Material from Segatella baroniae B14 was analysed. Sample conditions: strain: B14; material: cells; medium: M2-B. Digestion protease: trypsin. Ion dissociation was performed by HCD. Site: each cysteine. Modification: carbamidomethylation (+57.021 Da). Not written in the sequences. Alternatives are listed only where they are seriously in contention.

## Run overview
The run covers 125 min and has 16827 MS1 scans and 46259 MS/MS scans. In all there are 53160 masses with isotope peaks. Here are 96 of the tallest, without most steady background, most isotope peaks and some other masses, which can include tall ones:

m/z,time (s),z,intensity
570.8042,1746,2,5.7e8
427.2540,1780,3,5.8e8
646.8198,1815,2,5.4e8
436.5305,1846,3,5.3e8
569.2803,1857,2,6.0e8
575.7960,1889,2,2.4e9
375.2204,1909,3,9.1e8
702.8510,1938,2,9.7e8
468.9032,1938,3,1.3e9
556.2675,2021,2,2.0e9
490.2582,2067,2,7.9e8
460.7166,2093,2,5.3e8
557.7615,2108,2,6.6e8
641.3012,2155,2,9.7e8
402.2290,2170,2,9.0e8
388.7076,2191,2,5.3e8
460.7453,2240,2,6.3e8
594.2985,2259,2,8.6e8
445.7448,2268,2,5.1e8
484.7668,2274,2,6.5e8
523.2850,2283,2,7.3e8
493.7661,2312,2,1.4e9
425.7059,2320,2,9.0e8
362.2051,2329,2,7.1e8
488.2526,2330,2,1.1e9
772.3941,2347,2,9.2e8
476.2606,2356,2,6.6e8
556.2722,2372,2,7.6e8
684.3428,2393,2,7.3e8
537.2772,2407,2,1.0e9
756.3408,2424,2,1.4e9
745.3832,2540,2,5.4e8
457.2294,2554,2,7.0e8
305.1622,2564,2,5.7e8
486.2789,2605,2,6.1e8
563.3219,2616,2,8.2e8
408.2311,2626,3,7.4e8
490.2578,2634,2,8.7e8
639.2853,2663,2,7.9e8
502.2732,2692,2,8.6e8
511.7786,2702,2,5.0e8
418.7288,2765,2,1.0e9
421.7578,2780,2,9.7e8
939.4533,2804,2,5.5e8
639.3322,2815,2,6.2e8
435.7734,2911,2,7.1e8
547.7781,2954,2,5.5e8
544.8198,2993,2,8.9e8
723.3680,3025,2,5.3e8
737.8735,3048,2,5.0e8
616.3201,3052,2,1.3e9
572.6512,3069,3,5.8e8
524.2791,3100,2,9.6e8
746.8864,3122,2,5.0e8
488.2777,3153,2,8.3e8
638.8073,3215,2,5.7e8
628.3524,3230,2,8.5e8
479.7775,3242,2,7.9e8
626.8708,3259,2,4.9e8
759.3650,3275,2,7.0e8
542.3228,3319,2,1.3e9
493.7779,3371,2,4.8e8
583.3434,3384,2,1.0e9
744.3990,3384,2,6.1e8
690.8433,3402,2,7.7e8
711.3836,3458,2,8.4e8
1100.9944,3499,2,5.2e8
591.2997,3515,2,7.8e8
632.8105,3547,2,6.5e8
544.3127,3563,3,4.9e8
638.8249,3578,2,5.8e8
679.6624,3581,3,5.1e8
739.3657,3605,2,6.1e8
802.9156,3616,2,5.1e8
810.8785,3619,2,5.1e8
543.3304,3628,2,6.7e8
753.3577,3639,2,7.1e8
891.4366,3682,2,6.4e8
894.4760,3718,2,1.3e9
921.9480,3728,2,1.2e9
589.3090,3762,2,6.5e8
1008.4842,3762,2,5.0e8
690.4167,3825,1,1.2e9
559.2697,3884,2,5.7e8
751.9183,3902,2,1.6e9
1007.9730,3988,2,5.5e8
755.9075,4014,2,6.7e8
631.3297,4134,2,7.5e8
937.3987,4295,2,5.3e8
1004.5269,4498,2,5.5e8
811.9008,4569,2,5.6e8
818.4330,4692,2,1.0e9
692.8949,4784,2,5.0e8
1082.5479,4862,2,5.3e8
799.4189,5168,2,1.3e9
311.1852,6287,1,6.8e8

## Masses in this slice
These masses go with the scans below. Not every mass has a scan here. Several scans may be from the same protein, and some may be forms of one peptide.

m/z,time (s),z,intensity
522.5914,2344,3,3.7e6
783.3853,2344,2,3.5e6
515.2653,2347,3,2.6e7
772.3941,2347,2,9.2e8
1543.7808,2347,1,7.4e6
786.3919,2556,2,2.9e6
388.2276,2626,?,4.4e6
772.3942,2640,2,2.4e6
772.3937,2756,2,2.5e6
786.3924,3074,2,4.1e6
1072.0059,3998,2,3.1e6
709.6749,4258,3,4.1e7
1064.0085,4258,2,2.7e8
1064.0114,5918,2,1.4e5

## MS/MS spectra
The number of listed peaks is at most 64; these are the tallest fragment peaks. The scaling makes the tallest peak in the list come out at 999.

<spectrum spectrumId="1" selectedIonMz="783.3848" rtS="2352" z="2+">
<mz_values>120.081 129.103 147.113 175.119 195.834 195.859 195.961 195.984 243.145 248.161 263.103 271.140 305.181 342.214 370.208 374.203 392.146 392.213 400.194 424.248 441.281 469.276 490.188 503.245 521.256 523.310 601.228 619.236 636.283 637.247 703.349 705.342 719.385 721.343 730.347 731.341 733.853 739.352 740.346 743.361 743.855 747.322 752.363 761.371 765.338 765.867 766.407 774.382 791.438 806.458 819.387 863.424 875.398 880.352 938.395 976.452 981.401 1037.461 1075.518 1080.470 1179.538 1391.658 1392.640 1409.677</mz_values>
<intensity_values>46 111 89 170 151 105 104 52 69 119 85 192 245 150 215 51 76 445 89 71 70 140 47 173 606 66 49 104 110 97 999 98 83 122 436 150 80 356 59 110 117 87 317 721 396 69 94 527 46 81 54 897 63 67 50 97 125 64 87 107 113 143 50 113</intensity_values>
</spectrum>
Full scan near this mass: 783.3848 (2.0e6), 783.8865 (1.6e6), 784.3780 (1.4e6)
Shortlist: no reliable match

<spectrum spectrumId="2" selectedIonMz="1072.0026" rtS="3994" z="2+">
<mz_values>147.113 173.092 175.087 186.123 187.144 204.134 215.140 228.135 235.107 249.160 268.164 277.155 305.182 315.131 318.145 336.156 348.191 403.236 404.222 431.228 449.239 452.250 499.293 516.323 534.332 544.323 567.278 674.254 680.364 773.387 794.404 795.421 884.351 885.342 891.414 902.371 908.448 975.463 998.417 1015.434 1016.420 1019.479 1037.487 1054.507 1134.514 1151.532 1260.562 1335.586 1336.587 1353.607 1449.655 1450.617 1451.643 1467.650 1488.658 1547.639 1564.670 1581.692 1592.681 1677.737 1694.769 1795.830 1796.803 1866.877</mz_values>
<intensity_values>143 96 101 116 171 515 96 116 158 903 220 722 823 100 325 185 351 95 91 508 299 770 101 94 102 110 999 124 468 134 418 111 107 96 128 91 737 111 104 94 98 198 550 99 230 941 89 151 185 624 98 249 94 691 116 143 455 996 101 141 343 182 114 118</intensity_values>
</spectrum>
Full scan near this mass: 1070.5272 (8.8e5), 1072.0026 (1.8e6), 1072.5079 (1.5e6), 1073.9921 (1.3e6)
Shortlist:
  LYATLNNW(ox)NENNLDFTGK | fairly confident, 90%
Assigned peaks: 147.113 = y1; 173.092 = int. AT; 186.123 = y2-H2O; 187.144 = int. TL-CO; 204.134 = y2; 215.140 = int. TL; 228.135 = int. LN; 235.107 = int. YA; 249.160 = a2; 277.155 = b2; 305.182 = y3; 318.145 = int. YAT-H2O; 336.156 = int. YAT; 348.191 = b3; 431.228 = b4-H2O; 449.239 = b4; 452.250 = y4; 567.278 = y5; 680.364 = y6; 773.387 = b7-NH3; 794.404 = y7; 891.414 = y8-NH3; 908.448 = y8; 975.463 = b8-NH3; 1019.479 = y9-H2O; 1037.487 = y9; 1134.514 = y10-NH3; 1151.532 = y10; 1335.586 = y11-H2O; 1336.587 = y11-NH3; 1353.607 = y11; 1450.617 = y12-NH3; 1467.650 = y12; 1564.670 = y13-NH3; 1581.692 = y13; 1677.737 = y14-NH3; 1694.769 = y14; 1795.830 = y15; 1866.877 = y16

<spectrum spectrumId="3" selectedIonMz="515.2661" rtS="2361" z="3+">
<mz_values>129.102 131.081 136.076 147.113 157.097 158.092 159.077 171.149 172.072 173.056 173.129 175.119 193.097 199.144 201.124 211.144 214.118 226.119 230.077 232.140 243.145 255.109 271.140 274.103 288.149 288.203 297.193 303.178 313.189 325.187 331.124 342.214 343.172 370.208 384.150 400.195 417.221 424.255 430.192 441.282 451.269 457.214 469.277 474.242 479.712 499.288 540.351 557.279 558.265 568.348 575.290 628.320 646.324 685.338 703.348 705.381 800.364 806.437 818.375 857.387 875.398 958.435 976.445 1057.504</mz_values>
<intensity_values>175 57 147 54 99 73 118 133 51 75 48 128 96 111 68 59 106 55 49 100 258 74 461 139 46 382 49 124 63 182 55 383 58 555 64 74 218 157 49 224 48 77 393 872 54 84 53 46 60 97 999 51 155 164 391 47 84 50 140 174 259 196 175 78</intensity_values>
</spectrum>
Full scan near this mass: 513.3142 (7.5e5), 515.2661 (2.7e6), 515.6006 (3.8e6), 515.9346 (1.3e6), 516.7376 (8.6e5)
Shortlist:
  VGGGVVVTGDGATGNAGR | confident, 99%
Assigned peaks: 129.102 = a2; 131.081 = int. TG-CO; 157.097 = b2; 158.092 = y1-NH3; 159.077 = int. TG; 171.149 = int. VV-CO; 172.072 = int. GN; 173.056 = int. GD; 173.129 = int. VT-CO; 175.119 = y1; 199.144 = int. VV; 201.124 = int. VT; 214.118 = b3; 230.077 = int. GDG; 232.140 = y2; 243.145 = a4; 271.140 = b4; 274.103 = int. TGD; 288.149 = y6++; 303.178 = y3; 313.189 = int. GGVV; 331.124 = int. TGDG; 342.214 = a5; 343.172 = y8-H2O++; 370.208 = b5; 400.195 = y4-NH3; 417.221 = y4; 441.282 = a6; 451.269 = b6-H2O; 457.214 = y5-NH3; 469.277 = b6; 474.242 = y5; 540.351 = a7; 557.279 = y6-H2O; 558.265 = y6-NH3; 568.348 = b7; 575.290 = y6; 628.320 = y7-H2O; 646.324 = y7; 685.338 = y8-H2O; 703.348 = y8; 800.364 = y9-H2O; 818.375 = y9; 857.387 = y10-H2O; 875.398 = y10; 958.435 = y11-H2O; 976.445 = y11; 1057.504 = y12-H2O

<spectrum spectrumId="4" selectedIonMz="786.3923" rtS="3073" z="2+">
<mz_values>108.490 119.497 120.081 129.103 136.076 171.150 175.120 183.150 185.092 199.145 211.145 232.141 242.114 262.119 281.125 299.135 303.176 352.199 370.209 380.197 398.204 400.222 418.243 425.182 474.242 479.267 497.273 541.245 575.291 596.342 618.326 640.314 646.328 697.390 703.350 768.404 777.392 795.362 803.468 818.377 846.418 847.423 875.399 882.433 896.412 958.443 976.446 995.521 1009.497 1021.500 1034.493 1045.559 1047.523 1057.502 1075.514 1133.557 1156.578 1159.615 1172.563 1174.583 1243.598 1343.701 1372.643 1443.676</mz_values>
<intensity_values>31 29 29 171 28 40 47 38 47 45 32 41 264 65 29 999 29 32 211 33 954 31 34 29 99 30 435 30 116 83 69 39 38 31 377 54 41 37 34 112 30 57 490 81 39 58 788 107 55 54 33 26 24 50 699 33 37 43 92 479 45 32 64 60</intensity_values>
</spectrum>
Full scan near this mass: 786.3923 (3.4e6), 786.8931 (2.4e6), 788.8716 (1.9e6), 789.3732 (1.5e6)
Relative to scan 3, the neutral mass is about 27.99 Da heavier. Recurring here: scan 3's y3, y5, y6, y7, y8, y9, y10 and y11. Shifted by that mass: that scan's b2 to 185.092, b3 to 242.114, b4 to 299.135, b5 to 398.204, b6 to 497.273.
Shortlist:
  (fo)-VGGGVVVTGDGATGNAGR | fairly confident, 90%
Assigned peaks: 171.150 = int. VV-CO; 175.120 = y1; 185.092 = b2; 199.145 = int. VV; 232.141 = y2; 242.114 = b3; 281.125 = b4-H2O; 299.135 = b4; 303.176 = y3; 370.209 = a5; 380.197 = b5-H2O; 398.204 = b5; 474.242 = y5; 479.267 = b6-H2O; 497.273 = b6; 575.291 = y6; 596.342 = b7; 646.328 = y7; 697.390 = b8; 703.350 = y8; 777.392 = parent-H2O++; 818.377 = y9; 875.399 = y10; 958.443 = y11-H2O; 976.446 = y11; 1057.502 = y12-H2O; 1075.514 = y12; 1156.578 = y13-H2O; 1174.583 = y13

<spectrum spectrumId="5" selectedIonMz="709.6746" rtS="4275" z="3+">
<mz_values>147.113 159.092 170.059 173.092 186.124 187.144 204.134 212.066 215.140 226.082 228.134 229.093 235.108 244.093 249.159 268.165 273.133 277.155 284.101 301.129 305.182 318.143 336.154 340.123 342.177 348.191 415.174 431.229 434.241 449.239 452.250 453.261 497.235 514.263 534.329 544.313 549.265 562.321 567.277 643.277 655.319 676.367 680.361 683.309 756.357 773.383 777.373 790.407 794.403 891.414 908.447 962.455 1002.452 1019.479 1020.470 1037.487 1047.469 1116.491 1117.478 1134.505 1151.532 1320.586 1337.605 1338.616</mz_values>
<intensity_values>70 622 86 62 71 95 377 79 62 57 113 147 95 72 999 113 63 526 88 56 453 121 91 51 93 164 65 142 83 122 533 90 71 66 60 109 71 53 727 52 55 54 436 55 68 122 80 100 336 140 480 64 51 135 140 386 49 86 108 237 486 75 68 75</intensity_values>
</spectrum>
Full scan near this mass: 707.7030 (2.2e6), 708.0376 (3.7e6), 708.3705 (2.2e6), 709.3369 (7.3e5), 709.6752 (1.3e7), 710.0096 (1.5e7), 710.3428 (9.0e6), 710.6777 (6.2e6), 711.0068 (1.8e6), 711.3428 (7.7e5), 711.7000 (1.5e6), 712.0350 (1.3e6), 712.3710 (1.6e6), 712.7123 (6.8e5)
Compared with scan 2, this peptide measures about 15.99 Da lighter. Shared peaks include scan 2's y3, y4, y5, y6, y7, y8, y9 and y10. Moved by the same mass: that scan's y11 to 1337.605.
Shortlist:
  LYATLNNWNENNLDFTGK | confident, 99%
Assigned peaks: 147.113 = y1; 159.092 = imm(W); 173.092 = int. AT; 186.124 = y2-H2O; 187.144 = int. TL-CO; 204.134 = y2; 215.140 = int. TL; 226.082 = int. NE-H2O; 228.134 = int. LN; 229.093 = int. NN; 235.108 = int. YA; 244.093 = int. NE; 249.159 = a2; 273.133 = int. NW-CO; 277.155 = b2; 301.129 = int. NW; 305.182 = y3; 318.143 = int. YAT-H2O; 336.154 = int. YAT; 342.177 = int. LNN; 348.191 = b3; 415.174 = int. NNW; 431.229 = b4-H2O; 434.241 = y4-H2O; 449.239 = b4; 452.250 = y4; 534.329 = a5; 544.313 = b5-H2O; 549.265 = y5-H2O; 562.321 = b5; 567.277 = y5; 676.367 = b6; 680.361 = y6; 773.383 = b7-NH3; 777.373 = y7-NH3; 790.407 = b7; 794.403 = y7; 891.414 = y8-NH3; 908.447 = y8; 1019.479 = y9-H2O; 1020.470 = y9-NH3; 1037.487 = y9; 1134.505 = y10-NH3; 1151.532 = y10; 1320.586 = y11-NH3; 1337.605 = y11; 1338.616 = y11 isotope

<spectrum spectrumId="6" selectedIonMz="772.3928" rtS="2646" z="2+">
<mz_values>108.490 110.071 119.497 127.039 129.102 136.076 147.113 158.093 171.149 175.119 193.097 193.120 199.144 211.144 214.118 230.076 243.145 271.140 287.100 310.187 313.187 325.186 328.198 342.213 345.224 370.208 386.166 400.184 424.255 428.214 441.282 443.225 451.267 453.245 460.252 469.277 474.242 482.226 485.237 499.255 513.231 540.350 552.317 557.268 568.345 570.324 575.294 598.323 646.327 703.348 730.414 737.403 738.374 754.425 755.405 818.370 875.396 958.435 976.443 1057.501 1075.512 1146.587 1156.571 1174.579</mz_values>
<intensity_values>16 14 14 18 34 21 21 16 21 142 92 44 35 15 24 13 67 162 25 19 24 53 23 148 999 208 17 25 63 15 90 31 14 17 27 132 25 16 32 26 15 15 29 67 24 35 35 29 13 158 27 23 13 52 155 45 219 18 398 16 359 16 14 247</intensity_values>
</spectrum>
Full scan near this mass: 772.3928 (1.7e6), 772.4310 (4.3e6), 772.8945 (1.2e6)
The same neutral mass as scan 3, at another charge, but 5 min later. Recurring here: that scan's y1, y5, y6, y7, y8, y9, y10 and y11.
Shortlist:
  VGGGVVVTGDGATGNAGR | confident, 99%
Assigned peaks: 129.102 = a2; 158.093 = y1-NH3; 171.149 = int. VV-CO; 175.119 = y1; 199.144 = int. VV; 214.118 = b3; 230.076 = int. GDG; 243.145 = a4; 271.140 = b4; 313.187 = int. GGVV; 342.213 = a5; 370.208 = b5; 441.282 = a6; 451.267 = b6-H2O; 469.277 = b6; 474.242 = y5; 540.350 = a7; 568.345 = b7; 575.294 = y6; 646.327 = y7; 703.348 = y8; 818.370 = y9; 875.396 = y10; 958.435 = y11-H2O; 976.443 = y11; 1057.501 = y12-H2O; 1075.512 = y12; 1156.571 = y13-H2O; 1174.579 = y13

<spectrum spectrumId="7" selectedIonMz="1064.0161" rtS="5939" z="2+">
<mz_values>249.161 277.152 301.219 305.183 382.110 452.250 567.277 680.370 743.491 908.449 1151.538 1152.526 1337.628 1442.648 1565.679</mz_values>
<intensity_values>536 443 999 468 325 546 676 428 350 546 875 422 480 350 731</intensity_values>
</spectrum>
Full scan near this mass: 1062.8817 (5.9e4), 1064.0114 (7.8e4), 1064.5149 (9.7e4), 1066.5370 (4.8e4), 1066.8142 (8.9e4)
The same neutral mass as scan 5, at another charge, but 28 min later. Recurring here: scan 5's b2, y3, y4, y5, y6, y8, y10 and y11.
Shortlist:
  LYATLNNWNENNLDFTGK | fairly confident, 90%
Assigned peaks: 249.161 = a2; 277.152 = b2; 305.183 = y3; 452.250 = y4; 567.277 = y5; 680.370 = y6; 908.449 = y8; 1151.538 = y10; 1337.628 = y11; 1565.679 = y13

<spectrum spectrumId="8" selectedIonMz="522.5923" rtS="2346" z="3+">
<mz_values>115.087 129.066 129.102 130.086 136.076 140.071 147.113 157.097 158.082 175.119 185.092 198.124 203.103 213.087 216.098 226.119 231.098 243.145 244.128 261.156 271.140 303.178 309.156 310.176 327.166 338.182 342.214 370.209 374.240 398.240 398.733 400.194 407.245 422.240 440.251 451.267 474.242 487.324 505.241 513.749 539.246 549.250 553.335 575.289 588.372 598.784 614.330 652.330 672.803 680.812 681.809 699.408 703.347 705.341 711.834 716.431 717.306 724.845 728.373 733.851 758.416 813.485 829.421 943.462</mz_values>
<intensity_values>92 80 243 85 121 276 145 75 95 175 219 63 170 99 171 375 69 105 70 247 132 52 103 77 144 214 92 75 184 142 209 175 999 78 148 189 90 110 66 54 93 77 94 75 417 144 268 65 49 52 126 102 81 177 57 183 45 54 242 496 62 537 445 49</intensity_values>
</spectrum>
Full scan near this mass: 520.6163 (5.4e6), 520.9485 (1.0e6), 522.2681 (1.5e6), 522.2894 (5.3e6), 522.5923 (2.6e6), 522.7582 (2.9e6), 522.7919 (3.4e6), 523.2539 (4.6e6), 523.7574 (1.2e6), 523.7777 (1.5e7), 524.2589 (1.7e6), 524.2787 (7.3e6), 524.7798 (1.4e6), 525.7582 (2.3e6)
Compared with scan 3, this peptide measures about 21.98 Da heavier. The peaks in common include that scan's b2, b4, b5, y1, y3, y5, y6 and y8.
Shortlist:
  VGGGVVVTGDGATGNAGR + a sodium ion in place of a proton (+21.982 Da) (site open) | fairly confident, 90%
Assigned peaks: 129.102 = a2; 157.097 = b2; 175.119 = y1; 243.145 = a4; 271.140 = b4; 303.178 = y3; 342.214 = a5; 370.209 = b5; 400.194 = y4-NH3; 451.267 = b6-H2O; 474.242 = y5; 549.250 = y12++; 575.289 = y6; 598.784 = y13++; 703.347 = y8; 705.341 = y16++; 724.845 = y17-H2O++; 733.851 = y17++

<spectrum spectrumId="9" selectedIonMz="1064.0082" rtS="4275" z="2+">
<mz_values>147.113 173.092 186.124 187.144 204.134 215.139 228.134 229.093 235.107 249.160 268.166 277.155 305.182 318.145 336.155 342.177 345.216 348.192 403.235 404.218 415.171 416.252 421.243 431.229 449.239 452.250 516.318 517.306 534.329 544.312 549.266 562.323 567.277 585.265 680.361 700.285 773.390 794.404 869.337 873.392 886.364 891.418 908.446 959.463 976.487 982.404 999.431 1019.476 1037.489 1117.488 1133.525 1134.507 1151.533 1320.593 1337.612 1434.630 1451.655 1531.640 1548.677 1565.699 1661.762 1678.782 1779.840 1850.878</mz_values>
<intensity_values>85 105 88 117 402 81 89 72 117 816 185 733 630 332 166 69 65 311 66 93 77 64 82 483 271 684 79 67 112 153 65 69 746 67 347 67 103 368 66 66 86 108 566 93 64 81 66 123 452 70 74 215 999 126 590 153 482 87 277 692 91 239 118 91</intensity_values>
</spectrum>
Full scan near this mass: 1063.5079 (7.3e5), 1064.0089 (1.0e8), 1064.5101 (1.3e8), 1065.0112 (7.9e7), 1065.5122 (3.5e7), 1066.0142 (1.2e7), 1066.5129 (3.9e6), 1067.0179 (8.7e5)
The same neutral mass as scan 5, in a different charge state and at about the same time. The peaks in common include that scan's y4, y5, y6, y7, y8, y9, y10 and y11.
Shortlist:
  LYATLNNWNENNLDFTGK | confident, 99%
Assigned peaks: 147.113 = y1; 173.092 = int. AT; 186.124 = y2-H2O; 187.144 = int. TL-CO; 204.134 = y2; 215.139 = int. TL; 228.134 = int. LN; 229.093 = int. NN; 235.107 = int. YA; 249.160 = a2; 277.155 = b2; 305.182 = y3; 318.145 = int. YAT-H2O; 336.155 = int. YAT; 342.177 = int. LNN; 348.192 = b3; 415.171 = int. NNW; 421.243 = a4; 431.229 = b4-H2O; 449.239 = b4; 452.250 = y4; 534.329 = a5; 544.312 = b5-H2O; 549.266 = y5-H2O; 562.323 = b5; 567.277 = y5; 680.361 = y6; 794.404 = y7; 891.418 = y8-NH3; 908.446 = y8; 959.463 = b8-NH3; 976.487 = b8; 1019.476 = y9-H2O; 1037.489 = y9; 1133.525 = y10-H2O; 1134.507 = y10-NH3; 1151.533 = y10; 1320.593 = y11-NH3; 1337.612 = y11; 1434.630 = y12-NH3; 1451.655 = y12; 1548.677 = y13-NH3; 1565.699 = y13; 1661.762 = y14-NH3; 1678.782 = y14; 1779.840 = y15; 1850.878 = y16

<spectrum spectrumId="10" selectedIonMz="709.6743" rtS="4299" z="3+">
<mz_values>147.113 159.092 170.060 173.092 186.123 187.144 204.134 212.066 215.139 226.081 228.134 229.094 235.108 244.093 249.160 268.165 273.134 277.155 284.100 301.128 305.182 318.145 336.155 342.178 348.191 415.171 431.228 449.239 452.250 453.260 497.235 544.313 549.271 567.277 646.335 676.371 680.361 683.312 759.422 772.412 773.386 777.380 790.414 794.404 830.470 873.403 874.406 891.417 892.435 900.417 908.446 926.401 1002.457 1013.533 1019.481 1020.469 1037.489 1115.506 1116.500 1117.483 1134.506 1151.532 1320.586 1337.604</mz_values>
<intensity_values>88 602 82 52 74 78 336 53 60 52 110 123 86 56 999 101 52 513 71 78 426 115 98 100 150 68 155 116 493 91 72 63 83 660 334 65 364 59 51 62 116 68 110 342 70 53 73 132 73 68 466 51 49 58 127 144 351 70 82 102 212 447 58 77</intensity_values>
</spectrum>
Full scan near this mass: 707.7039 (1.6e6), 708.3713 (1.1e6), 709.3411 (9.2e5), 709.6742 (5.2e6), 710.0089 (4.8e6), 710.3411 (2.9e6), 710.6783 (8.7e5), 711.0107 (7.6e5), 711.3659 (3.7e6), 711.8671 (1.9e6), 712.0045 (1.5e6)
The same neutral mass as scan 9, at another charge and at about the same time. The peaks in common include scan 9's y4, y5, y6, y7, y8, y9, y10 and y11.
Shortlist:
  LYATLNNWNENNLDFTGK | confident, 99%
Assigned peaks: 147.113 = y1; 159.092 = imm(W); 173.092 = int. AT; 186.123 = y2-H2O; 187.144 = int. TL-CO; 204.134 = y2; 215.139 = int. TL; 226.081 = int. NE-H2O; 228.134 = int. LN; 229.094 = int. NN; 235.108 = int. YA; 244.093 = int. NE; 249.160 = a2; 273.134 = int. NW-CO; 277.155 = b2; 301.128 = int. NW; 305.182 = y3; 318.145 = int. YAT-H2O; 336.155 = int. YAT; 342.178 = int. LNN; 348.191 = b3; 415.171 = int. NNW; 431.228 = b4-H2O; 449.239 = b4; 452.250 = y4; 544.313 = b5-H2O; 549.271 = y5-H2O; 567.277 = y5; 676.371 = b6; 680.361 = y6; 773.386 = b7-NH3; 777.380 = y7-NH3; 790.414 = b7; 794.404 = y7; 891.417 = y8-NH3; 908.446 = y8; 1019.481 = y9-H2O; 1020.469 = y9-NH3; 1037.489 = y9; 1134.506 = y10-NH3; 1151.532 = y10; 1320.586 = y11-NH3; 1337.604 = y11

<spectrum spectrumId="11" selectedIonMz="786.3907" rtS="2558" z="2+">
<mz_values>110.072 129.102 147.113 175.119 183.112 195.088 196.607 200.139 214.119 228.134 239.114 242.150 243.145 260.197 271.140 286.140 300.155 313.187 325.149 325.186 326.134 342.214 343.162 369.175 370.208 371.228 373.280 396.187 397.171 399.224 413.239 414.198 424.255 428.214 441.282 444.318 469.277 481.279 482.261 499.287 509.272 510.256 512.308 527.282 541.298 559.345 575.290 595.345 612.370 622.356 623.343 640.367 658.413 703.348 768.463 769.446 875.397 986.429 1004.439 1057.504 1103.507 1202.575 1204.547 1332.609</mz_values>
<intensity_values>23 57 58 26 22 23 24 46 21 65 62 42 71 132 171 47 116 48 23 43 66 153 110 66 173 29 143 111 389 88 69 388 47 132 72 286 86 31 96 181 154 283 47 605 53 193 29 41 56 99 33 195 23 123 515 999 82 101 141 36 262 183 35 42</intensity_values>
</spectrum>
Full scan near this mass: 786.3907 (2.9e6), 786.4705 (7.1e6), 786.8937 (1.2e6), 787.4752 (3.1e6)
Same precursor as scan 4, but 9 min earlier. A modification may sit on another residue here, which would move the fragments between the two sites. Shared peaks include that scan's y1, y6, y8 and y10.
Shortlist:
  VGGGVVVT(fo)GDGATGNAGR | fairly confident, 90%
Assigned peaks: 129.102 = a2; 175.119 = y1; 214.119 = b3; 243.145 = a4; 271.140 = b4; 342.214 = a5; 370.208 = b5; 441.282 = a6; 469.277 = b6; 575.290 = y6; 703.348 = y8; 875.397 = y10; 986.429 = y11-H2O; 1004.439 = y11; 1103.507 = y12; 1202.575 = y13

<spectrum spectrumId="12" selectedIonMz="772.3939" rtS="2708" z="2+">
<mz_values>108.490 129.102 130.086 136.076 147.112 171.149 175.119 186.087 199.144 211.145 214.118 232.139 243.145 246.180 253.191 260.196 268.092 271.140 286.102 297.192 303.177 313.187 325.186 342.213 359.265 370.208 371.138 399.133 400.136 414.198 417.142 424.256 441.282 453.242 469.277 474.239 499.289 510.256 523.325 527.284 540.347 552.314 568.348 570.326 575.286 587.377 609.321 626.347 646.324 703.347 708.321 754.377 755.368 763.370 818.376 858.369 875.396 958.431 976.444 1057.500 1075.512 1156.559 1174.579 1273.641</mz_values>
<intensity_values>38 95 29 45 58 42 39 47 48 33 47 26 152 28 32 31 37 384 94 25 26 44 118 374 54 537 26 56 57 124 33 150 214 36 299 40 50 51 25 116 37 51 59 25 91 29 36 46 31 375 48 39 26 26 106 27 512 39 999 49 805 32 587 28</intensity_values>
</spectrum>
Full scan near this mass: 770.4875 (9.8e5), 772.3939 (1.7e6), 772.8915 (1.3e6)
The same precursor as scan 6. Shared peaks include scan 6's y6, y7, y8, y9, y10, y11, y12 and y13.
Shortlist:
  VGGGVVVTGDGATGNAGR | confident, 99%
Assigned peaks: 129.102 = a2; 171.149 = int. VV-CO; 175.119 = y1; 186.087 = int. NA; 199.144 = int. VV; 214.118 = b3; 232.139 = y2; 243.145 = a4; 271.140 = b4; 303.177 = y3; 313.187 = int. GGVV; 342.213 = a5; 370.208 = b5; 441.282 = a6; 469.277 = b6; 474.239 = y5; 540.347 = a7; 568.348 = b7; 575.286 = y6; 646.324 = y7; 703.347 = y8; 818.376 = y9; 858.369 = y10-NH3; 875.396 = y10; 958.431 = y11-H2O; 976.444 = y11; 1057.500 = y12-H2O; 1075.512 = y12; 1156.559 = y13-H2O; 1174.579 = y13; 1273.641 = y14

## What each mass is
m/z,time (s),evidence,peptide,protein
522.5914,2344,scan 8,"VGGGVVVTGDGATGNAGR plus a sodium ion in place of a proton (+21.982 Da), site not determined",Putative lipoprotein (D8DWD4)
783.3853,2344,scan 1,no label,-
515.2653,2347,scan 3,VGGGVVVTGDGATGNAGR,Putative lipoprotein (D8DWD4)
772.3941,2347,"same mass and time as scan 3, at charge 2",VGGGVVVTGDGATGNAGR,Putative lipoprotein (D8DWD4)
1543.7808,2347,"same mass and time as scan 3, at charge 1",VGGGVVVTGDGATGNAGR,Putative lipoprotein (D8DWD4)
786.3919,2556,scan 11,VGGGVVVT(fo)GDGATGNAGR,Putative lipoprotein (D8DWD4)
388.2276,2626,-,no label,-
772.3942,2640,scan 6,VGGGVVVTGDGATGNAGR,Putative lipoprotein (D8DWD4)
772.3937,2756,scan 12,VGGGVVVTGDGATGNAGR,Putative lipoprotein (D8DWD4)
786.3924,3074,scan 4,(fo)-VGGGVVVTGDGATGNAGR,Putative lipoprotein (D8DWD4)
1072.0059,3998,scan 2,LYATLNNW(ox)NENNLDFTGK,Putative lipoprotein (D8DWD4)
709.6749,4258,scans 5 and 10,LYATLNNWNENNLDFTGK,Putative lipoprotein (D8DWD4)
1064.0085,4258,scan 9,LYATLNNWNENNLDFTGK,Putative lipoprotein (D8DWD4)
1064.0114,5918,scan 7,LYATLNNWNENNLDFTGK,Putative lipoprotein (D8DWD4)

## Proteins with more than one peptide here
- Scans 2, 3, 4, 5, 6, 7, 8, 9, 10, 11 and 12: 2 peptides of Putative lipoprotein (PBR_1964, D8DWD4, Segatella baroniae). These scans cover residues 229-264 of its 637 residues.